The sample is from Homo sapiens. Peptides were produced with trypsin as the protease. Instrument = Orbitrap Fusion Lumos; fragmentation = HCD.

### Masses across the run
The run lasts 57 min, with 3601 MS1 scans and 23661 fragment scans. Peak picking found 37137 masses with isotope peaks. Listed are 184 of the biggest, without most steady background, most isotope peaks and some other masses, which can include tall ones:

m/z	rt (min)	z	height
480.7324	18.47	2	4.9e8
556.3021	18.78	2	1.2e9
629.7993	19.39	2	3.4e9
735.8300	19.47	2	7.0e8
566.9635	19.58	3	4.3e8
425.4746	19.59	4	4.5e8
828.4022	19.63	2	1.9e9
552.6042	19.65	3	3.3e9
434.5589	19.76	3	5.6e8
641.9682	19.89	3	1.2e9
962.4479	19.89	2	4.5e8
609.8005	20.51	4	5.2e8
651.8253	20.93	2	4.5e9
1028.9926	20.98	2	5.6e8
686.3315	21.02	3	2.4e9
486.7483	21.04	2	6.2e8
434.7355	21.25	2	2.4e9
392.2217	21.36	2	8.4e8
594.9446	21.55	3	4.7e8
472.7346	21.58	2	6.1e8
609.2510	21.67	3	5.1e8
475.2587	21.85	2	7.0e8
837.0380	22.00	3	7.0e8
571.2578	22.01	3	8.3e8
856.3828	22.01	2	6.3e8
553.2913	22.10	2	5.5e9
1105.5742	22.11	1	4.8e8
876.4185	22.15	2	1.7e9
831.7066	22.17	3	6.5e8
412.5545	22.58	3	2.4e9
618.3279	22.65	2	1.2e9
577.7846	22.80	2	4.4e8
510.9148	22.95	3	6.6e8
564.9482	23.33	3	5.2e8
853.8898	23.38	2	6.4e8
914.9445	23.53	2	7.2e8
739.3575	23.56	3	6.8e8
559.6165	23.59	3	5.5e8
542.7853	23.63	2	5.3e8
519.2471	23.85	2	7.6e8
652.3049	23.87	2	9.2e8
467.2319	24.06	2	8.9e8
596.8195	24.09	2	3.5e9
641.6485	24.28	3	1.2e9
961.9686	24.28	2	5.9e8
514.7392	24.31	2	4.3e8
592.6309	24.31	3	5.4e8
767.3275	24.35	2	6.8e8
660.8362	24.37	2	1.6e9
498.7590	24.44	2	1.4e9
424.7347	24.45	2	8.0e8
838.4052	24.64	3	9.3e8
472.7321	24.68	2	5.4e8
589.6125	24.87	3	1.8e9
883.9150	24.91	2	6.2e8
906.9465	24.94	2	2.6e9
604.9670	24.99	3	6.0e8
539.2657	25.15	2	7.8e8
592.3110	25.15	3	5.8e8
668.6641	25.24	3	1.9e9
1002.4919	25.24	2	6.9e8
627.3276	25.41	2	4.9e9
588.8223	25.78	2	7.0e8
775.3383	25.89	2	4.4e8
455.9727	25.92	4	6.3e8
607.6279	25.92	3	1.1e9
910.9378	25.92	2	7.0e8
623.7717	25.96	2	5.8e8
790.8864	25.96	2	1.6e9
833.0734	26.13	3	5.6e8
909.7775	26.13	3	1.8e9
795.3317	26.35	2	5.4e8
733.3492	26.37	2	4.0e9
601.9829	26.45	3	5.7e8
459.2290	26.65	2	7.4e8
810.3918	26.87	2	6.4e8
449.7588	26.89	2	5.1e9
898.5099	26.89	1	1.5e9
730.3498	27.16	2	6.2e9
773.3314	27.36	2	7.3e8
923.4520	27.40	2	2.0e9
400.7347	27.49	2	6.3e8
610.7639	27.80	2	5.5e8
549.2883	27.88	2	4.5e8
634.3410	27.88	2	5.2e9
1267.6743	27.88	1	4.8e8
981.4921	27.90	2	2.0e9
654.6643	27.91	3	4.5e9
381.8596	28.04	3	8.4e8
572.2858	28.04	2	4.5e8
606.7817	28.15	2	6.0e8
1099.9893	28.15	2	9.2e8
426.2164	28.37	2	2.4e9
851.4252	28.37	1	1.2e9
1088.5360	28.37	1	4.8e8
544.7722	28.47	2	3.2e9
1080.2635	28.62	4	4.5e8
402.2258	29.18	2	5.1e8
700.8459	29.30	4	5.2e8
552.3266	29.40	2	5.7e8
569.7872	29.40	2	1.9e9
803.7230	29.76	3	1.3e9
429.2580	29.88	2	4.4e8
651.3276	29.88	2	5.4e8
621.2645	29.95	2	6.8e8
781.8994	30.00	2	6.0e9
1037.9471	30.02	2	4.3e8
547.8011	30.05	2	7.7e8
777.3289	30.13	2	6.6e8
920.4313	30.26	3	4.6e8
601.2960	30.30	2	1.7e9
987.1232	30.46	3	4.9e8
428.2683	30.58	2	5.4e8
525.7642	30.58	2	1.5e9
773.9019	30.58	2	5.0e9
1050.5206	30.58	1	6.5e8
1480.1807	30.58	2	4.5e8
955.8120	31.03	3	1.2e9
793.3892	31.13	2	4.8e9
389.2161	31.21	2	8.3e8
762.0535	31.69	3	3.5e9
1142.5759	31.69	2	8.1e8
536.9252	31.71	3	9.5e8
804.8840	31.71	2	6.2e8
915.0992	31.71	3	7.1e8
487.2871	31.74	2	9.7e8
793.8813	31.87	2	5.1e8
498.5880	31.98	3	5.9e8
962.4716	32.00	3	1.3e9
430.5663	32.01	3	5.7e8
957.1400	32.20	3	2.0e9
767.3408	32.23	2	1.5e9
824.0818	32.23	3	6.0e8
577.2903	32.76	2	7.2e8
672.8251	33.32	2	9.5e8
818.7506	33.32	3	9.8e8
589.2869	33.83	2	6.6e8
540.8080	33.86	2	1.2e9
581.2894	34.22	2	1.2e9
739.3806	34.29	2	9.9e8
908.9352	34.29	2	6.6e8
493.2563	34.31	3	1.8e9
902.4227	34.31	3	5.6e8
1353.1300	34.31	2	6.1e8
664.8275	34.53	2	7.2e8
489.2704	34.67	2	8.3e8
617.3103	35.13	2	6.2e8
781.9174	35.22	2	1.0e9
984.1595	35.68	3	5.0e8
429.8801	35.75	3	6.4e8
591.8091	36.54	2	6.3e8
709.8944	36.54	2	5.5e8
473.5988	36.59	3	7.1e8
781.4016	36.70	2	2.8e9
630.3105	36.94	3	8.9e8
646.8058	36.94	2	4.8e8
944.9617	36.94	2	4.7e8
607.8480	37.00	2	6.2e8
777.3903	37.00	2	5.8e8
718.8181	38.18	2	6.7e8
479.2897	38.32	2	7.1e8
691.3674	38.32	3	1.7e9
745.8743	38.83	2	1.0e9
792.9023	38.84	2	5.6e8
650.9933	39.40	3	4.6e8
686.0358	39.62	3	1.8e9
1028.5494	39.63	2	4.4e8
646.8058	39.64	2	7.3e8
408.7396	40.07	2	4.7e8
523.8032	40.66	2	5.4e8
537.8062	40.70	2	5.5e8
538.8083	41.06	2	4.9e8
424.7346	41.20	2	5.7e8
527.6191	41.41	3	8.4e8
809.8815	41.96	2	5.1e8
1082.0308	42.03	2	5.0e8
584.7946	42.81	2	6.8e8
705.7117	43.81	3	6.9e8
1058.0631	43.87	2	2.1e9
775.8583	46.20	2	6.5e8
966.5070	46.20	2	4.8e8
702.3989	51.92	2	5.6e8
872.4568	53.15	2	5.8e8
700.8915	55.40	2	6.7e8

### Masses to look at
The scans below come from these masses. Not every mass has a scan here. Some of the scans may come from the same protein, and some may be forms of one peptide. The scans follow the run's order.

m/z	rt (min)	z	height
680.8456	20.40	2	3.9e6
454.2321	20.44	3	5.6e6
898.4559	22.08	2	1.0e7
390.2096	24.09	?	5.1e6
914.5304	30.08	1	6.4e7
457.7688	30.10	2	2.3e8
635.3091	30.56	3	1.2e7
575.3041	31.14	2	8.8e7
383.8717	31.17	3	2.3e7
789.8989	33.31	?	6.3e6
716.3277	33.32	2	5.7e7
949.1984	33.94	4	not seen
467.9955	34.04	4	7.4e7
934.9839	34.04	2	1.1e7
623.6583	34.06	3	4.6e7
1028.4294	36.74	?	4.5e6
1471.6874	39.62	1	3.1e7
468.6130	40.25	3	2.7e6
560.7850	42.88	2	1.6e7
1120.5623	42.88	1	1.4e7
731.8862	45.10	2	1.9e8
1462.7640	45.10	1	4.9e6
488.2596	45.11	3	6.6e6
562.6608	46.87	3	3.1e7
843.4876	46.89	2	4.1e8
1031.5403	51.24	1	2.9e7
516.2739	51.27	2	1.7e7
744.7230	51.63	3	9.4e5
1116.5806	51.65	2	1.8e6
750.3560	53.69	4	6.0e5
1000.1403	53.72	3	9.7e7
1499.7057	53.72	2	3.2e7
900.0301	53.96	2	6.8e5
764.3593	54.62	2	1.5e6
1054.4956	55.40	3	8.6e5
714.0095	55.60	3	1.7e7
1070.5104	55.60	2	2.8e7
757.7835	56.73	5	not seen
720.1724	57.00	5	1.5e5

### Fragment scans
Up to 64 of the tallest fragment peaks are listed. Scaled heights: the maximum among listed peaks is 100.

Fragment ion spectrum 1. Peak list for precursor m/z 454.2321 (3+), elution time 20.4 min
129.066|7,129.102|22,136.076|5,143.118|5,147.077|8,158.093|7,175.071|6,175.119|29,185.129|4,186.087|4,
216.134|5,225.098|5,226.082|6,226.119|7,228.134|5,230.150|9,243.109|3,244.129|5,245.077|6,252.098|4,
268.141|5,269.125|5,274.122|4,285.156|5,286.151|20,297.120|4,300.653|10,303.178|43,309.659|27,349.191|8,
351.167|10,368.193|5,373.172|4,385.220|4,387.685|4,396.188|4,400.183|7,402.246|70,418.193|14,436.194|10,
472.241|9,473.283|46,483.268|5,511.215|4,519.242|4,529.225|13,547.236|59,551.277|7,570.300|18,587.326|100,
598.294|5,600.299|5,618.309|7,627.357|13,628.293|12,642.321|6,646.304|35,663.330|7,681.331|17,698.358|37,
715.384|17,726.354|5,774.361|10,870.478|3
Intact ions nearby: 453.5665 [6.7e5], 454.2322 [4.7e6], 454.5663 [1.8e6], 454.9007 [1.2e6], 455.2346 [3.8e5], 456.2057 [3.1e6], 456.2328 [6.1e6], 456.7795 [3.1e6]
Assignments: 175.119 -> y1, 303.178 -> y2, 402.246 -> y3, 473.283 -> y4, 587.326 -> y5, 715.384 -> y6, 175.071 -> b2, 418.193 -> b4, 547.236 -> b5, 274.122 -> b5++, 646.304 -> b6, 774.361 -> b7, 387.685 -> b7++, 158.093 -> y1-NH3, 286.151 -> y2-NH3, 385.220 -> y3-NH3, 570.300 -> y5-NH3, 698.358 -> y6-NH3, 285.156 -> b3-H2O, 400.183 -> b4-H2O, 529.225 -> b5-H2O, 628.293 -> b6-H2O, 436.194 -> b8-NH3++, 147.077 -> a2, 519.242 -> a5, 618.309 -> a6, 186.087 -> NA internal, 216.134 -> SK internal, 228.134 -> VQ internal, 243.109 -> QN internal, 244.129 -> KD internal, 245.077 -> DE internal, 373.172 -> KDE internal, 472.241 -> KDEV internal
Match: SSKDEVQNAVQR
Posterior probability: 0.99
From: Collagen alpha-3(VI) chain (COL6A3, P12111)

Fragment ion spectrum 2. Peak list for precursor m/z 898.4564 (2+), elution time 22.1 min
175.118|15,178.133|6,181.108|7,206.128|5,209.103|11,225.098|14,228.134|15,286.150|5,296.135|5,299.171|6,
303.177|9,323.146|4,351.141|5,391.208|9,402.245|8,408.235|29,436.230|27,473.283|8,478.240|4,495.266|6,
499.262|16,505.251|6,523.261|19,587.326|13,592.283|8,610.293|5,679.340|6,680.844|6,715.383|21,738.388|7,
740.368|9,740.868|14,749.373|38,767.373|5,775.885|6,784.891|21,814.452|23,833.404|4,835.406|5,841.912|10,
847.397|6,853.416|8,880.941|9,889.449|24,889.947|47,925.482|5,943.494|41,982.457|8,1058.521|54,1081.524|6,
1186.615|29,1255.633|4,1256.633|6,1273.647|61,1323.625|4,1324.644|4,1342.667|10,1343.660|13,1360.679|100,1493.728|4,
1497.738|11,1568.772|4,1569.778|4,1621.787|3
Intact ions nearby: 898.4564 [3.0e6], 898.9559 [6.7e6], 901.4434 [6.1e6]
Against scan 1, the neutral mass is about 435.22 Da heavier. The peaks in common include that scan's y1, y2, y3, y4, y5 and y6. Shifted by that mass: scan 1's b2 to 610.293 (b6 here), b4 to 853.416 (b8 here), b5 to 982.457 (b9 here), b6 to 1081.524 (b10 here).
Assignments: 175.118 -> y1, 303.177 -> y2, 402.245 -> y3, 473.283 -> y4, 587.326 -> y5, 715.383 -> y6, 814.452 -> y7, 943.494 -> y8, 1058.521 -> y9, 1186.615 -> y10, 1273.647 -> y11, 1360.679 -> y12, 680.844 -> y12++, 1497.738 -> y13, 749.373 -> y13++, 1568.772 -> y14, 784.891 -> y14++, 841.912 -> y15++, 228.134 -> b2, 299.171 -> b3, 436.230 -> b4, 523.261 -> b5, 610.293 -> b6, 738.388 -> b7, 853.416 -> b8, 982.457 -> b9, 1081.524 -> b10, 1323.625 -> b12, 1493.728 -> b14, 1621.787 -> b15, 286.150 -> y2-NH3, 925.482 -> y8-H2O, 1255.633 -> y11-H2O, 1342.667 -> y12-H2O, 1343.660 -> y12-NH3, 740.368 -> y13-H2O++, 775.885 -> y14-H2O++, 833.404 -> y15-NH3++, 505.251 -> b5-H2O, 592.283 -> b6-H2O, 835.406 -> b8-H2O, 408.235 -> a4, 495.266 -> a5, 889.449 -> prec-H2O++, 889.947 -> prec-NH3++, 181.108 -> AH-CO internal, 209.103 -> AH internal, 225.098 -> HS internal, 296.135 -> AHS internal, 323.146 -> NAH internal, 740.868 -> y13-H2O++ isotope, 1256.633 -> y11-H2O isotope, 1569.778 -> y14 isotope
Match: LNAHSSKDEVQNAVQR
Posterior probability: 0.99
From: Collagen alpha-3(VI) chain (COL6A3, P12111)

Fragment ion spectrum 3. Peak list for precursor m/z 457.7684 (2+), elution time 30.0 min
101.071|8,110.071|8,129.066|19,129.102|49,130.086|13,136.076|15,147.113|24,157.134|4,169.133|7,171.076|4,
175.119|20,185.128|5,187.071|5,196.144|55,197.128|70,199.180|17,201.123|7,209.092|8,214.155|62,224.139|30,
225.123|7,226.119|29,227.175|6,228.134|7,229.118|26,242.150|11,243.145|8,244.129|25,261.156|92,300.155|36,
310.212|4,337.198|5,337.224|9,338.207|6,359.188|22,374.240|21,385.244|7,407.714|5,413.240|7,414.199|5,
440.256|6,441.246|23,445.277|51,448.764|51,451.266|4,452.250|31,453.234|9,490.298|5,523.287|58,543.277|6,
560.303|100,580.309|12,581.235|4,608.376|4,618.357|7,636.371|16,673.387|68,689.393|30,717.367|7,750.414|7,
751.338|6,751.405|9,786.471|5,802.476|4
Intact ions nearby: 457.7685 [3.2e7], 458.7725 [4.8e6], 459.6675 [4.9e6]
Assignments: 147.113 -> y1, 261.156 -> y2, 374.240 -> y3, 445.277 -> y4, 560.303 -> y5, 673.387 -> y6, 337.198 -> y6++, 786.471 -> y7, 242.150 -> b2, 129.102 -> y1-H2O, 130.086 -> y1-NH3, 243.145 -> y2-H2O, 244.129 -> y2-NH3, 543.277 -> y5-NH3, 224.139 -> b2-H2O, 225.123 -> b2-NH3, 337.224 -> b3-H2O, 338.207 -> b3-NH3, 452.250 -> b4-H2O, 453.234 -> b4-NH3, 523.287 -> b5-H2O, 636.371 -> b6-H2O, 750.414 -> b7-H2O, 751.405 -> b7-NH3, 101.071 -> a1, 214.155 -> a2, 448.764 -> prec-H2O++, 157.134 -> AI-CO internal, 185.128 -> AI internal, 187.071 -> DA internal, 199.180 -> II-CO internal, 201.123 -> ID-CO internal, 227.175 -> II internal, 228.134 -> IN internal, 229.118 -> ID internal, 300.155 -> IDA internal, 413.240 -> IIDA internal, 414.199 -> DAIN internal
Match: QIIDAINK
Posterior probability: 0.99
From: Collagen alpha-3(VI) chain (COL6A3, P12111)

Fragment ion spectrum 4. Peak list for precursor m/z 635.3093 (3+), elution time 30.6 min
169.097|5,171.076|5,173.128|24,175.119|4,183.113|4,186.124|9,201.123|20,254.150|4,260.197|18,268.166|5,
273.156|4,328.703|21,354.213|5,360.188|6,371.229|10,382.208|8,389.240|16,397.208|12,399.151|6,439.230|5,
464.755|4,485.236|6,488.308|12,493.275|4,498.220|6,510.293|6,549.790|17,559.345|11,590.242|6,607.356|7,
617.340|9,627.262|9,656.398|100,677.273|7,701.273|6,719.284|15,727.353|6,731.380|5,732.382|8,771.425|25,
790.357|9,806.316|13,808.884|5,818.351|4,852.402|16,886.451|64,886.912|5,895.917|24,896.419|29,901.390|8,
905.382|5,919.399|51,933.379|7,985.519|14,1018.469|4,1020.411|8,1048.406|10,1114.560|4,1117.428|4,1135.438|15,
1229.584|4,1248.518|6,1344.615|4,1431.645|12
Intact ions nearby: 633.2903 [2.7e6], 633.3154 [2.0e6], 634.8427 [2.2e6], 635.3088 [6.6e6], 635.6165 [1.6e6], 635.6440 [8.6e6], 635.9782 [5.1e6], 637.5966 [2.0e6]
Assignments: 260.197 -> y2, 389.240 -> y3, 488.308 -> y4, 559.345 -> y5, 656.398 -> y6, 328.703 -> y6++, 771.425 -> y7, 886.451 -> y8, 985.519 -> y9, 1114.560 -> y10, 1229.584 -> y11, 1344.615 -> y12, 1431.645 -> y13, 808.884 -> y15++, 852.402 -> y16++, 895.917 -> y17++, 201.123 -> b2, 790.357 -> b8, 919.399 -> b9, 1018.469 -> b10, 1248.518 -> b12, 371.229 -> y3-H2O, 886.912 -> y17-H2O++, 183.113 -> b2-H2O, 901.390 -> b9-H2O, 173.128 -> a2, 169.097 -> PA internal, 186.124 -> GK internal, 268.166 -> PAV internal, 273.156 -> SGK internal, 360.188 -> SSGK internal, 397.208 -> PAVE internal, 399.151 -> DDPA internal, 510.293 -> PAVEL internal, 896.419 -> y17++ isotope
Match: ISSGKSDDEVDDPAVELK
Posterior probability: 0.99
From: Collagen alpha-3(VI) chain (COL6A3, P12111)

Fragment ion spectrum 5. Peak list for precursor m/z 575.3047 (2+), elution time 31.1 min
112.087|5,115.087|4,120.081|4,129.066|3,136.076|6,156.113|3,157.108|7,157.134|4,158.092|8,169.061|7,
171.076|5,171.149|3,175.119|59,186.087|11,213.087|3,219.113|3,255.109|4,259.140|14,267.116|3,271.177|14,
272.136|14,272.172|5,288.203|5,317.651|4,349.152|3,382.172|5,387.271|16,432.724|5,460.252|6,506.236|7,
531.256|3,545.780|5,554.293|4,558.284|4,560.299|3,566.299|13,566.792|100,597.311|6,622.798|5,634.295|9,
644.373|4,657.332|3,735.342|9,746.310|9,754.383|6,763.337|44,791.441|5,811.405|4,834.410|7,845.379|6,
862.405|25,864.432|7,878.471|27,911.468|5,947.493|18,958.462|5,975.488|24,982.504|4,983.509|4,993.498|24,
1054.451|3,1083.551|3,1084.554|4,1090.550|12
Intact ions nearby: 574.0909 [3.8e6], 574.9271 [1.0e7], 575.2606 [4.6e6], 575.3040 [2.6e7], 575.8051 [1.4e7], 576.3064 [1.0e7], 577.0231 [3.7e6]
Assignments: 175.119 -> y1, 288.203 -> y2, 387.271 -> y3, 644.373 -> y5, 791.441 -> y6, 878.471 -> y7, 993.498 -> y8, 272.136 -> b2, 506.236 -> b4, 634.295 -> b5, 317.651 -> b5++, 763.337 -> b6, 382.172 -> b6++, 862.405 -> b7, 975.488 -> b8, 157.108 -> y1-H2O, 158.092 -> y1-NH3, 271.177 -> y2-NH3, 255.109 -> b2-NH3, 746.310 -> b6-NH3, 845.379 -> b7-NH3, 958.462 -> b8-NH3, 735.342 -> a6, 834.410 -> a7, 947.493 -> a8, 566.299 -> prec-H2O++, 566.792 -> prec-NH3++, 112.087 -> R-NH3 immonium, 120.081 -> F immonium
Match: RDSFQEVLR
Posterior probability: 0.99
From: Collagen alpha-3(VI) chain (COL6A3, P12111)
Probable second peptide in the scan: GQYMC[Carbamidomethyl]TASNLHGLDR [z=3] - 186.087 -> b2, 349.152 -> b3, 460.252 -> y4, 597.311 -> y5, 911.468 -> y8, 982.504 -> y9, 1083.551 -> y10

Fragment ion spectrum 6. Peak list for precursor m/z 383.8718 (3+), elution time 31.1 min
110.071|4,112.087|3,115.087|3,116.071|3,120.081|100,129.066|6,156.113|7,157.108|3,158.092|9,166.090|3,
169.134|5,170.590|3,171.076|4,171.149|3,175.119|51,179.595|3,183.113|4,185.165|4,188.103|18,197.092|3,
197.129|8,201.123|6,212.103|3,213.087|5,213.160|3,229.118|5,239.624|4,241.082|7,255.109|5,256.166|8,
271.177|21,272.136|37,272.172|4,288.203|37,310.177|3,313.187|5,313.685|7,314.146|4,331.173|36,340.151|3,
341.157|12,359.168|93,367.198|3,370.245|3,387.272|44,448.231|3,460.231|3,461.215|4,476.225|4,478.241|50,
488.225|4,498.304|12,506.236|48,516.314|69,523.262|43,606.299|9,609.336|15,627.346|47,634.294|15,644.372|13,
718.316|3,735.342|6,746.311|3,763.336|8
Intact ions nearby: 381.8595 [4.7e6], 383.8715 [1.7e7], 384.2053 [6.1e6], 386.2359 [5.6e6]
Same neutral mass as scan 5, in a different charge state and at about the same time. Recurring here: that scan's b2, b4, b5, b6, y1, y2, y3 and y5.
Assignments: 175.119 -> y1, 288.203 -> y2, 387.272 -> y3, 516.314 -> y4, 644.372 -> y5, 272.136 -> b2, 359.168 -> b3, 506.236 -> b4, 634.294 -> b5, 763.336 -> b6, 157.108 -> y1-H2O, 158.092 -> y1-NH3, 271.177 -> y2-NH3, 370.245 -> y3-NH3, 498.304 -> y4-H2O, 627.346 -> y5-NH3, 313.685 -> y5-H2O++, 255.109 -> b2-NH3, 341.157 -> b3-H2O, 488.225 -> b4-H2O, 746.311 -> b6-NH3, 331.173 -> a3, 478.241 -> a4, 606.299 -> a5, 735.342 -> a6, 185.165 -> VL-CO internal, 201.123 -> EV-CO internal, 213.160 -> VL internal, 229.118 -> EV internal, 112.087 -> R-NH3 immonium, 120.081 -> F immonium
Match: RDSFQEVLR
Posterior probability: 0.99
From: Collagen alpha-3(VI) chain (COL6A3, P12111)

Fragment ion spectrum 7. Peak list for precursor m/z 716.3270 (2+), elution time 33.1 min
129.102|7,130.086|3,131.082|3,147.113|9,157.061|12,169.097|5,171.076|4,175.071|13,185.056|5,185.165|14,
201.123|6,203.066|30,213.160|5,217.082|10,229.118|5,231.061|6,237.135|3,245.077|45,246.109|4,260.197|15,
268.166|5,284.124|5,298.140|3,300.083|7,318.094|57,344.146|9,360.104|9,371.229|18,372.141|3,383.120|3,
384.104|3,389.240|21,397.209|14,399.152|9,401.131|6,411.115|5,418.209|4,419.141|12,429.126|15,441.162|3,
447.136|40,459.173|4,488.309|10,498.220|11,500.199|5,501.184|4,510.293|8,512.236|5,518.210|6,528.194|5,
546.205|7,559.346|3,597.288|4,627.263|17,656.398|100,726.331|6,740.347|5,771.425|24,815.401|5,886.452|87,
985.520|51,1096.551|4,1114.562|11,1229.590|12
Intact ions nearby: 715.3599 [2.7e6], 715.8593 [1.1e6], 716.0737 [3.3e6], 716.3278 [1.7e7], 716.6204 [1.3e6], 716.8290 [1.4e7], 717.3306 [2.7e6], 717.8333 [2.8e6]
Compared with scan 4, the neutral mass is about 472.27 Da lighter. Shared peaks include that scan's y4, y5, y6, y7, y8, y9, y10 and y11. Shifted by that mass: scan 4's b8 to 318.094 (b3 here), b9 to 447.136 (b4 here), b10 to 546.205 (b5 here).
Assignments: 147.113 -> y1, 260.197 -> y2, 389.240 -> y3, 488.309 -> y4, 559.346 -> y5, 656.398 -> y6, 771.425 -> y7, 886.452 -> y8, 985.520 -> y9, 1114.562 -> y10, 1229.590 -> y11, 203.066 -> b2, 318.094 -> b3, 447.136 -> b4, 546.205 -> b5, 129.102 -> y1-H2O, 130.086 -> y1-NH3, 371.229 -> y3-H2O, 1096.551 -> y10-H2O, 185.056 -> b2-H2O, 300.083 -> b3-H2O, 429.126 -> b4-H2O, 528.194 -> b5-H2O, 175.071 -> a2, 419.141 -> a4, 518.210 -> a5, 169.097 -> PA internal, 201.123 -> EV-CO internal, 217.082 -> DE-CO internal, 229.118 -> EV internal, 231.061 -> DD internal, 245.077 -> DE internal, 268.166 -> PAV internal, 284.124 -> DPA internal, 344.146 -> DEV internal, 360.104 -> DDE internal, 397.209 -> PAVE internal, 399.152 -> DDPA internal, 459.173 -> DDEV internal, 510.293 -> PAVEL internal
Match: SDDEVDDPAVELK
Posterior probability: 0.99
From: Collagen alpha-3(VI) chain (COL6A3, P12111)

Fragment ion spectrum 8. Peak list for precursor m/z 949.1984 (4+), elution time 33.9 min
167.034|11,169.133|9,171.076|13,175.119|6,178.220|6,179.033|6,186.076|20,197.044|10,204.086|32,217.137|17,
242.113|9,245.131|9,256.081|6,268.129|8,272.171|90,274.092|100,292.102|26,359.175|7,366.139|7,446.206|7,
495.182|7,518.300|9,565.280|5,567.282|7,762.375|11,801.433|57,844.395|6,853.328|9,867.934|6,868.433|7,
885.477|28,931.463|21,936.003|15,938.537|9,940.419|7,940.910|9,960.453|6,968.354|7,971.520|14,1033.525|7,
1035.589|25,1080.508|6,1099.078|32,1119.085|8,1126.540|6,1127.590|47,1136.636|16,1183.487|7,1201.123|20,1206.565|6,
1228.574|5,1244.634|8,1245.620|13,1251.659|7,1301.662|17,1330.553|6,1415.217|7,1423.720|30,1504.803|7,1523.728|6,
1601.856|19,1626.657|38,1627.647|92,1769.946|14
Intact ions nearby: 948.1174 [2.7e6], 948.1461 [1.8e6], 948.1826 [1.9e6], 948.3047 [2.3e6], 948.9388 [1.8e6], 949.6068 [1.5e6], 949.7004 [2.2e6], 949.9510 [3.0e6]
Assignments: 938.537 -> y8, 1035.589 -> y9, 518.300 -> y9++, 1136.636 -> y10, 1251.659 -> y11, 1504.803 -> y14, 1601.856 -> y15, 801.433 -> y15++, 1769.946 -> y17, 885.477 -> y17++, 936.003 -> y18++, 971.520 -> y19++, 1099.078 -> y22++, 1127.590 -> y23++, 1201.123 -> y24++, 1244.634 -> y25++, 1301.662 -> y26++, 245.131 -> b2, 359.175 -> b3, 446.206 -> b4, 1119.085 -> y23-NH3++, 217.137 -> a2, 186.076 -> HexNAc-H2O oxonium, 204.086 -> HexNAc oxonium, 274.092 -> NeuAc-H2O oxonium, 292.102 -> NeuAc oxonium, 366.139 -> HexHexNAc oxonium, 1423.720 -> Y0++, 242.113 -> GPS internal, 567.282 -> PSRPE internal
Match: IMNSFGPSAATPAPPGVDTPPPSRPEKK and O-linked sugar of composition HexNAc1Hex1NeuAc2 (+947.323 Da), position not fixed by the fragments
Posterior probability: 0.90
From: Collagen alpha-3(VI) chain (COL6A3, P12111)

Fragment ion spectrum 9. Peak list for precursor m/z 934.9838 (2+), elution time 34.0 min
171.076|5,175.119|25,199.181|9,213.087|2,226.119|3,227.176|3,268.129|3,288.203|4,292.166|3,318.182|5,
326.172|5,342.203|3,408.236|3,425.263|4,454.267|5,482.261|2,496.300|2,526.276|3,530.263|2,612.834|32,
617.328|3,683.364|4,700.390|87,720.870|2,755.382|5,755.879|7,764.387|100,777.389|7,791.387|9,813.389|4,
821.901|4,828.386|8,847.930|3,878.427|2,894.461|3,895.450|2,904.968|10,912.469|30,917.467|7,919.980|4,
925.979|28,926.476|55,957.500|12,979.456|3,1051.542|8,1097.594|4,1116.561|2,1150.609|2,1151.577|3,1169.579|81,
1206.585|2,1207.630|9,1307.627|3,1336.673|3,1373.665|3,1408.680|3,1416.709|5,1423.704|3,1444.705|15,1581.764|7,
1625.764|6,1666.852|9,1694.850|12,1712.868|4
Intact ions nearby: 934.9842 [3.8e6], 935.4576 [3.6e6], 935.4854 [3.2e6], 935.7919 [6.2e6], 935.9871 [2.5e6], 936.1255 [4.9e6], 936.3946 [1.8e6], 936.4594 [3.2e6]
Assignments: 175.119 -> y1, 288.203 -> y2, 425.263 -> y3, 496.300 -> y4, 700.390 -> y6, 912.469 -> y8, 612.834 -> y11++, 720.870 -> y13++, 764.387 -> y14++, 821.901 -> y15++, 227.176 -> b2, 342.203 -> b3, 957.500 -> b9, 1169.579 -> b11, 1373.665 -> b13, 1444.705 -> b14, 1581.764 -> b15, 791.387 -> b15++, 1694.850 -> b16, 847.930 -> b16++, 408.236 -> y3-NH3, 683.364 -> y6-NH3, 894.461 -> y8-H2O, 895.450 -> y8-NH3, 1051.542 -> y9-NH3, 526.276 -> y9-NH3++, 1150.609 -> y10-NH3, 1207.630 -> y11-NH3, 1336.673 -> y12-NH3, 1423.704 -> y13-NH3, 755.382 -> y14-H2O++, 755.879 -> y14-NH3++, 1625.764 -> y15-NH3, 813.389 -> y15-NH3++, 1151.577 -> b11-H2O, 199.181 -> a2, 1416.709 -> a14, 1666.852 -> a16, 925.979 -> prec-H2O++, 926.476 -> prec-NH3++, 213.087 -> PD internal
Match: LIDSSEGVRPDGFAHIR
Posterior probability: 0.99
From: Collagen alpha-3(VI) chain (COL6A3, P12111)

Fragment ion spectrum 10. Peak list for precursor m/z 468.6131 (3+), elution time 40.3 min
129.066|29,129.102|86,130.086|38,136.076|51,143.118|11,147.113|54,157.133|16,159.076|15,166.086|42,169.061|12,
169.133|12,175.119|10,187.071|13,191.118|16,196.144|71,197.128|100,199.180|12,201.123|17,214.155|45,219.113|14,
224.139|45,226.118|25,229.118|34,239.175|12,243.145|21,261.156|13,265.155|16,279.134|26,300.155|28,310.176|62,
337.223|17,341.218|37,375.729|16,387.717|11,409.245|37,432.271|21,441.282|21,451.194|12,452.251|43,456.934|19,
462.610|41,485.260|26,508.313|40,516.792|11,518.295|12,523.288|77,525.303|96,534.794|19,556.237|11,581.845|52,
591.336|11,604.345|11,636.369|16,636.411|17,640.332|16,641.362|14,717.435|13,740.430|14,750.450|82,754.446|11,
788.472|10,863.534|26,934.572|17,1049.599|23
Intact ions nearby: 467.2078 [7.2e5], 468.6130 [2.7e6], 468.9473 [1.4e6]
Against scan 3, this peptide measures about 489.30 Da heavier. Shared peaks include scan 3's y1. Shifted by that mass, divided by the ion's charge: scan 3's y2 to 750.450 (y6 here), y3 to 863.534 (y7 here), y4 to 934.572 (y8 here), y5 to 1049.599 (y9 here), y6++ to 581.845 (y10++ here).
Assignments: 147.113 -> y1, 310.176 -> y2, 409.245 -> y3, 508.313 -> y4, 636.411 -> y5, 750.450 -> y6, 375.729 -> y6++, 863.534 -> y7, 432.271 -> y7++, 934.572 -> y8, 1049.599 -> y9, 525.303 -> y9++, 581.845 -> y10++, 129.102 -> y1-H2O, 130.086 -> y1-NH3, 516.792 -> y9-NH3++, 224.139 -> b2-H2O, 337.223 -> b3-H2O, 452.251 -> b4-H2O, 523.288 -> b5-H2O, 636.369 -> b6-H2O, 214.155 -> a2, 462.610 -> prec-H2O+++, 159.076 -> DA-CO internal, 187.071 -> DA internal, 201.123 -> ID-CO internal, 229.118 -> ID internal, 243.145 -> NK internal, 300.155 -> IDA internal, 441.282 -> NKVV internal, 136.076 -> Y immonium
Match: QIIDAINKVVYK
Posterior probability: 0.99
From: Collagen alpha-3(VI) chain (COL6A3, P12111)

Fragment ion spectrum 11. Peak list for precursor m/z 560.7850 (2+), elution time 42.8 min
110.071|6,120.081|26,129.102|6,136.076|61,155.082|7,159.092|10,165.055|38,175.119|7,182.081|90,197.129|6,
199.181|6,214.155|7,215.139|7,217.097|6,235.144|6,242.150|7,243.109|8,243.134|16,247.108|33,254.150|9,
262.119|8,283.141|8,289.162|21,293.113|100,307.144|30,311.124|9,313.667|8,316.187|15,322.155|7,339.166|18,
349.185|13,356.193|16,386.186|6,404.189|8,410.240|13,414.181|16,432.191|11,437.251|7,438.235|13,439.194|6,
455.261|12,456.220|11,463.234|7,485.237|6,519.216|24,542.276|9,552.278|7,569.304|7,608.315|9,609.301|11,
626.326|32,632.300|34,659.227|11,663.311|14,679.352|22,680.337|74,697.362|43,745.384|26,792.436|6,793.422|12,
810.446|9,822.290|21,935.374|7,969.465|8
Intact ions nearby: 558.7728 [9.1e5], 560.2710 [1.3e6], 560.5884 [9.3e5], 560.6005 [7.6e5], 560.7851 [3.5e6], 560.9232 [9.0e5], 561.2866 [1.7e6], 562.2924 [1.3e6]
Assignments: 182.081 -> y1, 311.124 -> y2, 242.150 -> b2, 356.193 -> b3, 455.261 -> b4, 626.326 -> b6, 697.362 -> b7, 810.446 -> b8, 293.113 -> y2-H2O, 339.166 -> b3-NH3, 437.251 -> b4-H2O, 438.235 -> b4-NH3, 608.315 -> b6-H2O, 609.301 -> b6-NH3, 679.352 -> b7-H2O, 680.337 -> b7-NH3, 792.436 -> b8-H2O, 793.422 -> b8-NH3, 214.155 -> a2, 552.278 -> prec-NH3++, 215.139 -> LE-CO internal, 243.109 -> GNA internal, 243.134 -> LE internal, 136.076 -> Y immonium
Match: QINVGNALEY
Posterior probability: 0.98
From: Collagen alpha-3(VI) chain (COL6A3, P12111)

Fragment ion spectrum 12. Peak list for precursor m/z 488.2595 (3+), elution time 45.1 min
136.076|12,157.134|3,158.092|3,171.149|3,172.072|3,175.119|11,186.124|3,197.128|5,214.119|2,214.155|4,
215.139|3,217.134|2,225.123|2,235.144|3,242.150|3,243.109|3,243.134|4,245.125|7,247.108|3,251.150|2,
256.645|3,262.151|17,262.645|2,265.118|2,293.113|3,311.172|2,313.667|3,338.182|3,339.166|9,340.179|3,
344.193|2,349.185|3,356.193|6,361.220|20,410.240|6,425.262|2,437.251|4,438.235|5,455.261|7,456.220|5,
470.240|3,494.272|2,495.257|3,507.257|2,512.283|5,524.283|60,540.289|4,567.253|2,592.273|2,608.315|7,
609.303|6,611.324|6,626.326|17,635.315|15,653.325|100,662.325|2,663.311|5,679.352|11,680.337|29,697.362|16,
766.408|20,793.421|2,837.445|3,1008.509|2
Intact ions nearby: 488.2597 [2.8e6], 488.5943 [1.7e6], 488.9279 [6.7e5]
Relative to scan 11, the neutral mass is about 342.20 Da heavier. Shared peaks include that scan's b2, b3, b4, b6 and b7. Moved by the same mass: scan 11's y1 to 524.283 (y4 here), y2 to 653.325 (y5 here).
Assignments: 175.119 -> y1, 262.151 -> y2, 361.220 -> y3, 524.283 -> y4, 262.645 -> y4++, 653.325 -> y5, 766.408 -> y6, 837.445 -> y7, 1008.509 -> y9, 242.150 -> b2, 356.193 -> b3, 455.261 -> b4, 512.283 -> b5, 626.326 -> b6, 697.362 -> b7, 158.092 -> y1-NH3, 245.125 -> y2-NH3, 344.193 -> y3-NH3, 507.257 -> y4-NH3, 635.315 -> y5-H2O, 225.123 -> b2-NH3, 338.182 -> b3-H2O, 339.166 -> b3-NH3, 437.251 -> b4-H2O, 438.235 -> b4-NH3, 494.272 -> b5-H2O, 495.257 -> b5-NH3, 608.315 -> b6-H2O, 609.303 -> b6-NH3, 679.352 -> b7-H2O, 680.337 -> b7-NH3, 793.421 -> b8-NH3, 214.155 -> a2, 172.072 -> GN internal, 186.124 -> NV-CO internal, 214.119 -> NV internal, 215.139 -> LE-CO internal, 243.109 -> GNA internal, 243.134 -> LE internal, 265.118 -> EY-CO internal, 293.113 -> EY internal, 136.076 -> Y immonium
Match: QINVGNALEYVSR
Posterior probability: 0.99
From: Collagen alpha-3(VI) chain (COL6A3, P12111)

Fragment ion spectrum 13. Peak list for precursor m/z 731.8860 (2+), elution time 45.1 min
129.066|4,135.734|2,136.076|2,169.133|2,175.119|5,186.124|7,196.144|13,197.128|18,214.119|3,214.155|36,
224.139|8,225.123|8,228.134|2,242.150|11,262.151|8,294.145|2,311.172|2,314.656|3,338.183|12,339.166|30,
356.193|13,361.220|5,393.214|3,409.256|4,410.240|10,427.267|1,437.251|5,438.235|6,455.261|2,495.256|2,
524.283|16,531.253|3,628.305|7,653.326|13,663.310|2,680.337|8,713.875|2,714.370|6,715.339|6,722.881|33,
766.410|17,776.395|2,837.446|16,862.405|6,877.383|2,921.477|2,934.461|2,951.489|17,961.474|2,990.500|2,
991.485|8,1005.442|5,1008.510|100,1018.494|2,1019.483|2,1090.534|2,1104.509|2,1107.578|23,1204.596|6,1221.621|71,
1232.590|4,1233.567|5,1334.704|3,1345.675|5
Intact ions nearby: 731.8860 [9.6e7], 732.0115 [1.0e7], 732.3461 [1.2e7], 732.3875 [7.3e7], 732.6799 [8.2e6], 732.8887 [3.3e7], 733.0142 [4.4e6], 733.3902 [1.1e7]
Same neutral mass as scan 12, at another charge and at about the same time. Shared peaks include that scan's y1, y2, y3, y4, y5, y6, y7 and y9.
Assignments: 175.119 -> y1, 262.151 -> y2, 361.220 -> y3, 524.283 -> y4, 653.326 -> y5, 766.410 -> y6, 837.446 -> y7, 951.489 -> y8, 1008.510 -> y9, 1107.578 -> y10, 1221.621 -> y11, 1334.704 -> y12, 242.150 -> b2, 356.193 -> b3, 455.261 -> b4, 934.461 -> y8-NH3, 990.500 -> y9-H2O, 991.485 -> y9-NH3, 1204.596 -> y11-NH3, 224.139 -> b2-H2O, 225.123 -> b2-NH3, 338.183 -> b3-H2O, 339.166 -> b3-NH3, 437.251 -> b4-H2O, 438.235 -> b4-NH3, 495.256 -> b5-NH3, 680.337 -> b7-NH3, 921.477 -> b9-H2O, 214.155 -> a2, 427.267 -> a4, 722.881 -> prec-H2O++, 186.124 -> NV-CO internal, 214.119 -> NV internal, 228.134 -> IN internal, 136.076 -> Y immonium
Match: QINVGNALEYVSR
Posterior probability: 0.99
From: Collagen alpha-3(VI) chain (COL6A3, P12111)
Probable second peptide in the scan: YGGLHFSDQVEVFSPPGSDR [z=3] - 531.253 -> y5, 628.305 -> y6, 715.339 -> y7, 862.405 -> y8, 877.383 -> b8, 961.474 -> y9, 1005.442 -> b9, 1104.509 -> b10

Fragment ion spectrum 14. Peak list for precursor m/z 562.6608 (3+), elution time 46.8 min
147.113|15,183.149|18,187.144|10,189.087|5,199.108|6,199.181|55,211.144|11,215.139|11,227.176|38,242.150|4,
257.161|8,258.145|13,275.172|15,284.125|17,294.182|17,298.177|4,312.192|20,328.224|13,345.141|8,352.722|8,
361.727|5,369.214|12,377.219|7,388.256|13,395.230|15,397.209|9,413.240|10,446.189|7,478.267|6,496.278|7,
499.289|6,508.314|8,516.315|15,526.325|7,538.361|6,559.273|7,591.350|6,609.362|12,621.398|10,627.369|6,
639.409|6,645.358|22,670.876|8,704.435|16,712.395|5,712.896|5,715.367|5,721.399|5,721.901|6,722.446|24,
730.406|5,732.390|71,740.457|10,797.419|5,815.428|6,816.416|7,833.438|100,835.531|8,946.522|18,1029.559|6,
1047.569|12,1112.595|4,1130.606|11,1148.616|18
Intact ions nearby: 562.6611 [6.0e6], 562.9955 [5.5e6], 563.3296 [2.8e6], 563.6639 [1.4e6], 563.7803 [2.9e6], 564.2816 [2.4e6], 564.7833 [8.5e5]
Assignments: 147.113 -> y1, 275.172 -> y2, 388.256 -> y3, 516.315 -> y4, 645.358 -> y5, 732.390 -> y6, 833.438 -> y7, 946.522 -> y8, 1047.569 -> y9, 1148.616 -> y10, 730.406 -> y13++, 227.176 -> b2, 328.224 -> b3, 538.361 -> b5, 639.409 -> b6, 740.457 -> b7, 257.161 -> y2-H2O, 258.145 -> y2-NH3, 499.289 -> y4-NH3, 715.367 -> y6-NH3, 815.428 -> y7-H2O, 816.416 -> y7-NH3, 1029.559 -> y9-H2O, 1130.606 -> y10-H2O, 670.876 -> y12-H2O++, 721.399 -> y13-H2O++, 621.398 -> b6-H2O, 722.446 -> b7-H2O, 835.531 -> b8-H2O, 199.181 -> a2, 183.149 -> PI-CO internal, 187.144 -> LT-CO internal, 189.087 -> TS internal, 199.108 -> TP internal, 211.144 -> PI internal, 215.139 -> LT internal, 242.150 -> QI internal, 294.182 -> LTP-H2O internal, 312.192 -> LTP internal, 345.141 -> SEQ internal, 413.240 -> TPIT internal, 446.189 -> TSEQ internal, 526.325 -> PITTL internal, 627.369 -> PITTLT internal, 721.901 -> y13-H2O++ isotope
Match: LLTPITTLTSEQIQK
Posterior probability: 0.99
From: Collagen alpha-3(VI) chain (COL6A3, P12111)

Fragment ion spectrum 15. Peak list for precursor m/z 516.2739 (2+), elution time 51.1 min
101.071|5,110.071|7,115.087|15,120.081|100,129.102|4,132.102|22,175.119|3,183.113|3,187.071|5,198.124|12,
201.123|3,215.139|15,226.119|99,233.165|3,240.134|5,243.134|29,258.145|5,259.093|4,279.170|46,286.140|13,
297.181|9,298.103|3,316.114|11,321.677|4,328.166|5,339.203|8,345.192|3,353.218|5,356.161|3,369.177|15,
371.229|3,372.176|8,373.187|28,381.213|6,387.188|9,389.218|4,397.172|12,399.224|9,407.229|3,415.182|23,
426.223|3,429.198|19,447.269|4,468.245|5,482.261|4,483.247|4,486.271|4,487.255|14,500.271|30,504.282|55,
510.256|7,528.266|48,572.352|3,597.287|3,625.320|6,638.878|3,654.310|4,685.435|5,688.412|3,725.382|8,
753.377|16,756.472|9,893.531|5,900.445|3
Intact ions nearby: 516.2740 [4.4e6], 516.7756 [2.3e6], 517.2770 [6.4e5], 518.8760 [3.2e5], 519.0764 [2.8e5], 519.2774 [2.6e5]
Assignments: 132.102 -> y1, 279.170 -> y2, 407.229 -> y3, 504.282 -> y4, 243.134 -> b2, 372.176 -> b3, 429.198 -> b4, 528.266 -> b5, 625.320 -> b6, 753.377 -> b7, 900.445 -> b8, 389.218 -> y3-H2O, 486.271 -> y4-H2O, 487.255 -> y4-NH3, 510.256 -> b5-H2O, 215.139 -> a2, 500.271 -> a5, 725.382 -> a7, 187.071 -> EG internal, 198.124 -> PQ-CO internal, 226.119 -> PQ internal, 259.093 -> EE internal, 286.140 -> EGV internal, 298.103 -> EEG-H2O internal, 316.114 -> EEG internal, 373.187 -> PQF internal, 415.182 -> EEGV internal, 101.071 -> Q immonium, 120.081 -> F immonium
Match: IEEGVPQFL
Posterior probability: 0.99
From: Collagen alpha-3(VI) chain (COL6A3, P12111)

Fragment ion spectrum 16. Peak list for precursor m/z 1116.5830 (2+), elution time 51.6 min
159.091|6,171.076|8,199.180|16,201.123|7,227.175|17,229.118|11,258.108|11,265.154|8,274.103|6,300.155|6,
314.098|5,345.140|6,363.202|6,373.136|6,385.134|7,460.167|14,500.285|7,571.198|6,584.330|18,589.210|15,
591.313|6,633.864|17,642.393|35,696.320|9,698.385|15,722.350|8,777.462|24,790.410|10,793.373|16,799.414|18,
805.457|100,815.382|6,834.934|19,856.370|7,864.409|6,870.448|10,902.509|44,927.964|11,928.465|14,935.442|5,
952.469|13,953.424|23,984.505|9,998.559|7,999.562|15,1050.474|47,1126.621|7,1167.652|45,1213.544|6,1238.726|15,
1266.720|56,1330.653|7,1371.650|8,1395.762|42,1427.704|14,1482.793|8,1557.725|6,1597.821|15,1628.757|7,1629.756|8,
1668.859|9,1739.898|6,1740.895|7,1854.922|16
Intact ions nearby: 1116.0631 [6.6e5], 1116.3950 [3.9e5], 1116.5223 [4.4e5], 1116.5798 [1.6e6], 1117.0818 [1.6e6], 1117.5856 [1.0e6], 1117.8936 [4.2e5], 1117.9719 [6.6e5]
Assignments: 265.154 -> y2, 1330.653 -> y13, 1427.704 -> y14, 227.175 -> b2, 642.393 -> b6, 805.457 -> b7, 902.509 -> b8, 999.562 -> b9, 1167.652 -> b11, 584.330 -> b11++, 1266.720 -> b12, 633.864 -> b12++, 1395.762 -> b13, 698.385 -> b13++, 1482.793 -> b14, 1597.821 -> b15, 799.414 -> b15++, 1668.859 -> b16, 834.934 -> b16++, 1739.898 -> b17, 870.448 -> b17++, 1854.922 -> b18, 927.964 -> b18++, 984.505 -> b19++, 790.410 -> b15-H2O++, 199.180 -> a2, 777.462 -> a7, 1238.726 -> a12, 201.123 -> VE-CO internal, 229.118 -> VE internal, 258.108 -> DAA internal, 274.103 -> SDA internal, 300.155 -> AVE internal, 345.140 -> SDAA internal, 363.202 -> PPPA internal, 373.136 -> DAAD internal, 591.313 -> PPPAVE internal, 928.465 -> b18++ isotope, 1740.895 -> b17 isotope
Match: LLASTRYPPPAVESDAADIVF
Posterior probability: 0.99
From: Collagen alpha-3(VI) chain (COL6A3, P12111)

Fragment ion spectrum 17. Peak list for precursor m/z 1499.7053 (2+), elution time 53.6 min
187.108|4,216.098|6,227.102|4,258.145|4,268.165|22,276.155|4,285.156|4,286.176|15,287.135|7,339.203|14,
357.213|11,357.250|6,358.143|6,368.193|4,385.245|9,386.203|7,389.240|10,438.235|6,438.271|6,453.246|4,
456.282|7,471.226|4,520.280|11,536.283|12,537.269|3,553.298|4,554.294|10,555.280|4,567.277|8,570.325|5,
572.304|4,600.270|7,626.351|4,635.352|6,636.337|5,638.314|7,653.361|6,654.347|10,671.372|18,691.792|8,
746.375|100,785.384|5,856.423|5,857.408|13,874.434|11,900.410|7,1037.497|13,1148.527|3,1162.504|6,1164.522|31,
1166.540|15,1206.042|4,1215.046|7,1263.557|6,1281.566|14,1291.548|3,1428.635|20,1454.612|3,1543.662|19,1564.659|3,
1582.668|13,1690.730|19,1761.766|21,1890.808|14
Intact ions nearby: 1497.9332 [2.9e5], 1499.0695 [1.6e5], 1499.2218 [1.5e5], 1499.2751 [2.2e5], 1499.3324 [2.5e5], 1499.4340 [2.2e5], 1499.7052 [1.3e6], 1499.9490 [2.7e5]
Assignments: 276.155 -> y2, 389.240 -> y3, 520.280 -> y4, 746.375 -> y6, 874.434 -> y7, 1037.497 -> y8, 1166.540 -> y9, 1281.566 -> y10, 1428.635 -> y11, 1543.662 -> y12, 1690.730 -> y13, 1761.766 -> y14, 1890.808 -> y15, 1164.522 -> y20++, 1215.046 -> y21++, 187.108 -> b2, 286.176 -> b3, 385.245 -> b4, 456.282 -> b5, 570.325 -> b6, 671.372 -> b7, 258.145 -> y2-H2O, 856.423 -> y7-H2O, 857.408 -> y7-NH3, 1148.527 -> y9-H2O, 1263.557 -> y10-H2O, 1206.042 -> y21-H2O++, 268.165 -> b3-H2O, 438.271 -> b5-H2O, 553.298 -> b6-NH3, 653.361 -> b7-H2O, 654.347 -> b7-NH3, 357.250 -> a4, 216.098 -> NT internal, 227.102 -> PE internal, 285.156 -> VAN internal, 287.135 -> ANT internal, 357.213 -> SVVA internal, 358.143 -> PEM internal, 386.203 -> VANT internal, 438.235 -> PSGPV internal, 471.226 -> PEML internal, 567.277 -> PSGPVE internal, 600.270 -> PEMLE internal
Match: VSVVANTPSGPVEAFDFDEYQPEMLEK
Posterior probability: 0.99
From: Collagen alpha-3(VI) chain (COL6A3, P12111)

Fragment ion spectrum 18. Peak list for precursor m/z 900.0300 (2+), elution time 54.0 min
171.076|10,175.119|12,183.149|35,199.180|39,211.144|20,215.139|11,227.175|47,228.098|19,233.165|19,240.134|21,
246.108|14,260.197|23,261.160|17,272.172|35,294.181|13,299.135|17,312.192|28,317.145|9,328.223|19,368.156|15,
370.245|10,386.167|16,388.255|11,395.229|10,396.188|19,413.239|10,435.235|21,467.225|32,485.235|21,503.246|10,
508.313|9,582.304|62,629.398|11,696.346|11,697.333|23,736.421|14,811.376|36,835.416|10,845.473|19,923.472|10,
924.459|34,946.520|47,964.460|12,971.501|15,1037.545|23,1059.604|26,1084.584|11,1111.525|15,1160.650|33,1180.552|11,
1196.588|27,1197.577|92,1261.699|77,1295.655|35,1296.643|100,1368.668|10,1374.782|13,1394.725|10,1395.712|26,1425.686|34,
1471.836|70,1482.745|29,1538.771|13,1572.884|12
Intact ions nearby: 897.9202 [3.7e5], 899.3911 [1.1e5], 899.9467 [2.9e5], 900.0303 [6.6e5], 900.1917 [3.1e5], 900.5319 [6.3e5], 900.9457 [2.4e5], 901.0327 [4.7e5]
Relative to scan 14, this peptide measures about 113.08 Da heavier. Shared peaks include that scan's b2 and b3. Shifted by that mass: scan 14's y1 to 260.197 (y2 here), y2 to 388.255 (y3 here), y4 to 629.398 (y5 here), y6 to 845.473 (y7 here), y7 to 946.520 (y8 here).
Assignments: 260.197 -> y2, 388.255 -> y3, 629.398 -> y5, 845.473 -> y7, 946.520 -> y8, 1059.604 -> y9, 1160.650 -> y10, 1261.699 -> y11, 1374.782 -> y12, 1471.836 -> y13, 736.421 -> y13++, 1572.884 -> y14, 227.175 -> b2, 328.223 -> b3, 370.245 -> y3-H2O, 199.180 -> a2, 294.181 -> LTP-H2O internal, 312.192 -> LTP internal, 413.239 -> TPIT internal
Match: LLTPITTLTSEQIQKL
Posterior probability: 0.99
From: Collagen alpha-3(VI) chain (COL6A3, P12111)

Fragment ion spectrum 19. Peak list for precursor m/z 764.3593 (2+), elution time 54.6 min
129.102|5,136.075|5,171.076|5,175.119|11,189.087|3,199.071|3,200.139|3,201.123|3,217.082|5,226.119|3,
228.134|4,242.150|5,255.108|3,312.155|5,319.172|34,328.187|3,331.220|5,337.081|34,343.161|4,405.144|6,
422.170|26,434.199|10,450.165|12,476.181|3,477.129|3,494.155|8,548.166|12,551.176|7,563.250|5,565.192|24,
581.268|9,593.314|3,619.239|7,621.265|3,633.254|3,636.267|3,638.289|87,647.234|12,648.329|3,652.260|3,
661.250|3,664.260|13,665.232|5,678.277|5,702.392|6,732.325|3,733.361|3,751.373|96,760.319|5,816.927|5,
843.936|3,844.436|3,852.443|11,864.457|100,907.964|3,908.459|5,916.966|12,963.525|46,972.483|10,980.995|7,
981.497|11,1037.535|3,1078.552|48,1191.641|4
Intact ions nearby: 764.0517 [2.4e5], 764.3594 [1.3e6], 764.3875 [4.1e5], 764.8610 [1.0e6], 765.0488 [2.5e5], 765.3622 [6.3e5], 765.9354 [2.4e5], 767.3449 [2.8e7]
Assignments: 175.119 -> y1, 319.172 -> y3, 434.199 -> y4, 581.268 -> y5, 638.289 -> y6, 751.373 -> y7, 864.457 -> y8, 963.525 -> y9, 1078.552 -> y10, 1191.641 -> y11, 337.081 -> b3, 450.165 -> b4, 565.192 -> b5, 664.260 -> b6, 621.265 -> y6-NH3, 733.361 -> y7-H2O, 548.166 -> b5-NH3, 647.234 -> b6-NH3, 760.319 -> b7-NH3, 422.170 -> a4, 636.267 -> a6, 200.139 -> NL-CO internal, 228.134 -> NL internal, 328.187 -> LDV internal, 343.161 -> NLD internal, 494.155 -> C[Trioxidation]NLD internal
Match: AC[Trioxidation]NLDVILGFDGSR
Posterior probability: 0.85
From: Collagen alpha-3(VI) chain (COL6A3, P12111)

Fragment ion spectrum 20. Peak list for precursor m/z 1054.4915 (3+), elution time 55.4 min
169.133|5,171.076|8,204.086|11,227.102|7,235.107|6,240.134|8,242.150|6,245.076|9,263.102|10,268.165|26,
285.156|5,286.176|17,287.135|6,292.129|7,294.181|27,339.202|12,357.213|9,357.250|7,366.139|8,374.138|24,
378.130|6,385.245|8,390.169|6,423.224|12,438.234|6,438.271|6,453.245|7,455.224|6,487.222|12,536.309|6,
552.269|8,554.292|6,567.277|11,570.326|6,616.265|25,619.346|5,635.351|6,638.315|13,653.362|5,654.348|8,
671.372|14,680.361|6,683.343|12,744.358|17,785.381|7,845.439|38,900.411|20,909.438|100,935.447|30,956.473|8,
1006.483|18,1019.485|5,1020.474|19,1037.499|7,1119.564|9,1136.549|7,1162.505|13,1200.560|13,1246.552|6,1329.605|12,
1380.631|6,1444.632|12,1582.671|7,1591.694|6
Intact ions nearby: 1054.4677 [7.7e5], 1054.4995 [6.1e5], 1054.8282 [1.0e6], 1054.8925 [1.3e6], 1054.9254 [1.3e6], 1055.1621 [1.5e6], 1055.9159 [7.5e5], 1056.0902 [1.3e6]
Against scan 17, this peptide measures about 163.06 Da heavier. Recurring here: that scan's b3, b4, b6 and b7. Moved by the same mass: scan 17's y4 to 683.343 (y5 here), y6 to 909.438 (y7 here), y7 to 1037.499 (y8 here), y8 to 1200.560 (y9 here), y9 to 1329.605 (y10 here).
Assignments: 294.181 -> y2, 423.224 -> y3, 536.309 -> y4, 683.343 -> y5, 909.438 -> y7, 455.224 -> y7++, 1037.499 -> y8, 1200.560 -> y9, 1329.605 -> y10, 1444.632 -> y11, 1591.694 -> y12, 286.176 -> b3, 385.245 -> b4, 570.326 -> b6, 671.372 -> b7, 619.346 -> y5-CH4SO, 845.439 -> y7-CH4SO, 1019.485 -> y8-H2O, 1020.474 -> y8-NH3, 1380.631 -> y11-CH4SO, 268.165 -> b3-H2O, 438.271 -> b5-H2O, 653.362 -> b7-H2O, 654.348 -> b7-NH3, 357.250 -> a4, 227.102 -> PE internal, 235.107 -> FD-CO internal, 245.076 -> DE internal, 263.102 -> FD internal, 285.156 -> VAN internal, 287.135 -> ANT internal, 292.129 -> YQ internal, 357.213 -> SVVA internal, 374.138 -> PEM[Oxidation] internal, 378.130 -> DFD internal, 390.169 -> EM[Oxidation]L internal, 438.234 -> PSGPV internal, 487.222 -> PEM[Oxidation]L internal, 567.277 -> PSGPVE internal, 616.265 -> PEM[Oxidation]LE internal, 744.358 -> PEM[Oxidation]LEK internal
Match: VSVVANTPSGPVEAFDFDEYQPEM[Oxidation]LEKF
Posterior probability: 0.95
From: Collagen alpha-3(VI) chain (COL6A3, P12111)

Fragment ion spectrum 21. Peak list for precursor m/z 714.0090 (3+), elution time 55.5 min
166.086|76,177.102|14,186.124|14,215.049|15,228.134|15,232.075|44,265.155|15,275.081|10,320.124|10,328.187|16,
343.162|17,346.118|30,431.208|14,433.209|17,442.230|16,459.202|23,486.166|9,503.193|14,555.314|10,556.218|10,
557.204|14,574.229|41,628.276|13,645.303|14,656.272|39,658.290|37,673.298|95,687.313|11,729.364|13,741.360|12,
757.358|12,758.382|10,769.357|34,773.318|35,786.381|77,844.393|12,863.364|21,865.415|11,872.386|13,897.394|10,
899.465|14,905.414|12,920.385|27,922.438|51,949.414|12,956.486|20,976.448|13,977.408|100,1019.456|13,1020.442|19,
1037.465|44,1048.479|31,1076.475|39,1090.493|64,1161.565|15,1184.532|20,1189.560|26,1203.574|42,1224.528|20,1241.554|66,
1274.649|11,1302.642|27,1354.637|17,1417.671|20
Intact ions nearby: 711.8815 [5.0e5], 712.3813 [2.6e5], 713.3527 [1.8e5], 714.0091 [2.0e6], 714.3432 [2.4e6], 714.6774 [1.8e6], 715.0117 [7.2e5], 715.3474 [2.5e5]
Assignments: 166.086 -> y1, 265.155 -> y2, 865.415 -> y7, 433.209 -> y7++, 922.438 -> y8, 1037.465 -> y9, 1184.532 -> y10, 1241.554 -> y11, 1354.637 -> y12, 232.075 -> b2, 346.118 -> b3, 459.202 -> b4, 574.229 -> b5, 673.298 -> b6, 786.381 -> b7, 899.465 -> b8, 956.486 -> b9, 905.414 -> y8-NH3, 1019.456 -> y9-H2O, 1020.442 -> y9-NH3, 1224.528 -> y11-NH3, 556.218 -> b5-H2O, 557.204 -> b5-NH3, 656.272 -> b6-NH3, 769.357 -> b7-NH3, 431.208 -> a4, 645.303 -> a6, 758.382 -> a7, 228.134 -> NL internal, 275.081 -> C[Carbamidomethyl]N internal, 320.124 -> GFD internal, 328.187 -> LDV internal, 343.162 -> NLD internal, 442.230 -> NLDV internal, 503.193 -> C[Carbamidomethyl]NLD internal
Match: AC[Carbamidomethyl]NLDVILGFDGSRDQNVF
Posterior probability: 0.99
From: Collagen alpha-3(VI) chain (COL6A3, P12111)

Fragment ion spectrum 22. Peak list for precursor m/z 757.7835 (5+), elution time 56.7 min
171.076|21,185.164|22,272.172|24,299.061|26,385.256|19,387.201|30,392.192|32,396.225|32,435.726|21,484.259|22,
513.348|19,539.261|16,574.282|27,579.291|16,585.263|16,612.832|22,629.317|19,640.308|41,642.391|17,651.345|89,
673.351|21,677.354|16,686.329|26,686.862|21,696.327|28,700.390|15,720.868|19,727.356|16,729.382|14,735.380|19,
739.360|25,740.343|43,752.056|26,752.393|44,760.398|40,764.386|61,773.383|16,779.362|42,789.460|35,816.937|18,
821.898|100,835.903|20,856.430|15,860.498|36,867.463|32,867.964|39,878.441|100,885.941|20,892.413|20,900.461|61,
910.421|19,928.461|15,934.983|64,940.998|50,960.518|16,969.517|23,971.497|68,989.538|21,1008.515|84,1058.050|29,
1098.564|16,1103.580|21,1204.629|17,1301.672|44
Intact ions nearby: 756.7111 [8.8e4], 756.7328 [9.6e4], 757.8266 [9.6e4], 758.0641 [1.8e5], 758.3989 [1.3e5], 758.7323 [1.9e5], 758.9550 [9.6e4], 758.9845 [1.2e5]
Compared with scan 9, the neutral mass is about 1915.93 Da heavier. Recurring here: scan 9's y6, y11++, y13++, y14++ and y15++.
Assignments: 700.390 -> y6, 612.832 -> y11++, 677.354 -> y12++, 720.868 -> y13++, 764.386 -> y14++, 821.898 -> y15++, 878.441 -> y16++, 934.983 -> y17++, 1008.515 -> y18++, 1058.050 -> y19++, 435.726 -> b8++, 969.517 -> b9, 1098.564 -> b10, 686.329 -> b13++, 779.362 -> b15++, 835.903 -> b16++, 171.076 -> b2-H2O
Match: STRYPPPAVESDAADIVFLIDSSEGVRPDGFAHIR
Posterior probability: 0.90
From: Collagen alpha-3(VI) chain (COL6A3, P12111)

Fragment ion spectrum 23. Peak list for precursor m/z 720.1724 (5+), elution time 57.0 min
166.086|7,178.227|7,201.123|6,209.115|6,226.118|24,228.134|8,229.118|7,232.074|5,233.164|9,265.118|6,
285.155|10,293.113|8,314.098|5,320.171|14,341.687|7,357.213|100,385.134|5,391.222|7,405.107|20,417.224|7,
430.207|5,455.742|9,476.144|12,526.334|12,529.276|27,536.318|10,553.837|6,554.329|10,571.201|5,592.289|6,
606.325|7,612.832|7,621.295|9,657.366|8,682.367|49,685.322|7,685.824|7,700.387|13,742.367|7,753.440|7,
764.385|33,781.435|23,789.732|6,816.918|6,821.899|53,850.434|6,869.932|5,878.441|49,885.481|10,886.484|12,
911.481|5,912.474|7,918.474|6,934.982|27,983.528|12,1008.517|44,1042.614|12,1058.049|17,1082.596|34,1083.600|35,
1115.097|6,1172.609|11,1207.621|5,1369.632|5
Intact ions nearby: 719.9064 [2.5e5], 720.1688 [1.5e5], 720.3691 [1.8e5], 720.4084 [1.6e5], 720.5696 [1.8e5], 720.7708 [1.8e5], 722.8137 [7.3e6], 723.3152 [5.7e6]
Relative to scan 22, this peptide measures about 188.06 Da lighter. Recurring here: scan 22's y6, y11++, y14++, y15++, y16++, y17++, y18++ and y19++. Shifted by that mass, divided by the ion's charge: that scan's b13++ to 592.289 (b11++ here), b15++ to 685.322 (b13++ here).
Assignments: 700.387 -> y6, 912.474 -> y8, 612.832 -> y11++, 764.385 -> y14++, 821.899 -> y15++, 878.441 -> y16++, 934.982 -> y17++, 1008.517 -> y18++, 1058.049 -> y19++, 1207.621 -> y22++, 320.171 -> b2, 417.224 -> b3, 209.115 -> b3++, 682.367 -> b6, 341.687 -> b6++, 781.435 -> b7, 391.222 -> b7++, 455.742 -> b8++, 592.289 -> b11++, 1369.632 -> b13, 685.322 -> b13++, 869.932 -> y16-NH3++, 753.440 -> a7, 201.123 -> VE-CO internal, 229.118 -> VE internal, 685.824 -> b13++ isotope
Match: RYPPPAVESDAADIVFLIDSSEGVRPDGFAHIR
Posterior probability: 0.90
From: Collagen alpha-3(VI) chain (COL6A3, P12111)

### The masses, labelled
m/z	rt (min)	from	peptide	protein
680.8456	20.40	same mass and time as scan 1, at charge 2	SSKDEVQNAVQR	COL6A3
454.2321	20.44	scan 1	SSKDEVQNAVQR	COL6A3
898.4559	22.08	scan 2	LNAHSSKDEVQNAVQR	COL6A3
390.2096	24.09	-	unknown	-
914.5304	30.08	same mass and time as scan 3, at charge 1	QIIDAINK	COL6A3
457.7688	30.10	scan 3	QIIDAINK	COL6A3
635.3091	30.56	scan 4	ISSGKSDDEVDDPAVELK	COL6A3
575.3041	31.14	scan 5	RDSFQEVLR	COL6A3
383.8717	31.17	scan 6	RDSFQEVLR	COL6A3
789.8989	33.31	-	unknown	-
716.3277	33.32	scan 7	SDDEVDDPAVELK	COL6A3
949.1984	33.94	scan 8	IMNSFGPSAATPAPPGVDTPPPSRPEKK plus O-linked sugar of composition HexNAc1Hex1NeuAc2 (+947.323 Da), site not determined	COL6A3
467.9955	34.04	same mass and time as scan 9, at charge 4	LIDSSEGVRPDGFAHIR	COL6A3
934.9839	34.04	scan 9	LIDSSEGVRPDGFAHIR	COL6A3
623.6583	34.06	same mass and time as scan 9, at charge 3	LIDSSEGVRPDGFAHIR	COL6A3
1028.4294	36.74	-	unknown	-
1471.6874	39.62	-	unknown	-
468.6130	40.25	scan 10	QIIDAINKVVYK	COL6A3
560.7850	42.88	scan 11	QINVGNALEY	COL6A3
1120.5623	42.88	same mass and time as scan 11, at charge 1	QINVGNALEY	COL6A3
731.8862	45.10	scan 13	QINVGNALEYVSR	COL6A3
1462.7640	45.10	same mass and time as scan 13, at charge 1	QINVGNALEYVSR	COL6A3
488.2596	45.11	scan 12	QINVGNALEYVSR	COL6A3
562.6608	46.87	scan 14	LLTPITTLTSEQIQK	COL6A3
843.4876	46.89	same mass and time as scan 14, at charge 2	LLTPITTLTSEQIQK	COL6A3
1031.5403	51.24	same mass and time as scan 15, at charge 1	IEEGVPQFL	COL6A3
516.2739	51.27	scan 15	IEEGVPQFL	COL6A3
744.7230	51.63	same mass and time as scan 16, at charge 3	LLASTRYPPPAVESDAADIVF	COL6A3
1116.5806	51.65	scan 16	LLASTRYPPPAVESDAADIVF	COL6A3
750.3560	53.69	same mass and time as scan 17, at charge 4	VSVVANTPSGPVEAFDFDEYQPEMLEK	COL6A3
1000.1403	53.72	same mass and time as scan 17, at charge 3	VSVVANTPSGPVEAFDFDEYQPEMLEK	COL6A3
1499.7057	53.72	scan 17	VSVVANTPSGPVEAFDFDEYQPEMLEK	COL6A3
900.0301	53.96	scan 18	LLTPITTLTSEQIQKL	COL6A3
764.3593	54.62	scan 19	AC[Trioxidation]NLDVILGFDGSR	COL6A3
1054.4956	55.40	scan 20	VSVVANTPSGPVEAFDFDEYQPEM[Oxidation]LEKF	COL6A3
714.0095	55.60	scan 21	AC[Carbamidomethyl]NLDVILGFDGSRDQNVF	COL6A3
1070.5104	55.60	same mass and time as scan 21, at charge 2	AC[Carbamidomethyl]NLDVILGFDGSRDQNVF	COL6A3
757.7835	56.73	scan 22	STRYPPPAVESDAADIVFLIDSSEGVRPDGFAHIR	COL6A3
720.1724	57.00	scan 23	RYPPPAVESDAADIVFLIDSSEGVRPDGFAHIR	COL6A3

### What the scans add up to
- Scans 1, 2, 3, 4, 5, 6, 7, 8, 9, 10, 11, 12, 13, 14, 15, 16, 17, 18, 19, 20, 21, 22 and 23: 21 peptides of Collagen alpha-3(VI) chain (COL6A3, P12111). These scans cover residues 1286-1301, 1309-1321, 1332-1340, 1343-1360, 1404-1456, 1609-1636, 1652-1660, 1701-1712, 1834-1852 and 1887-1914 of its 3177 residues.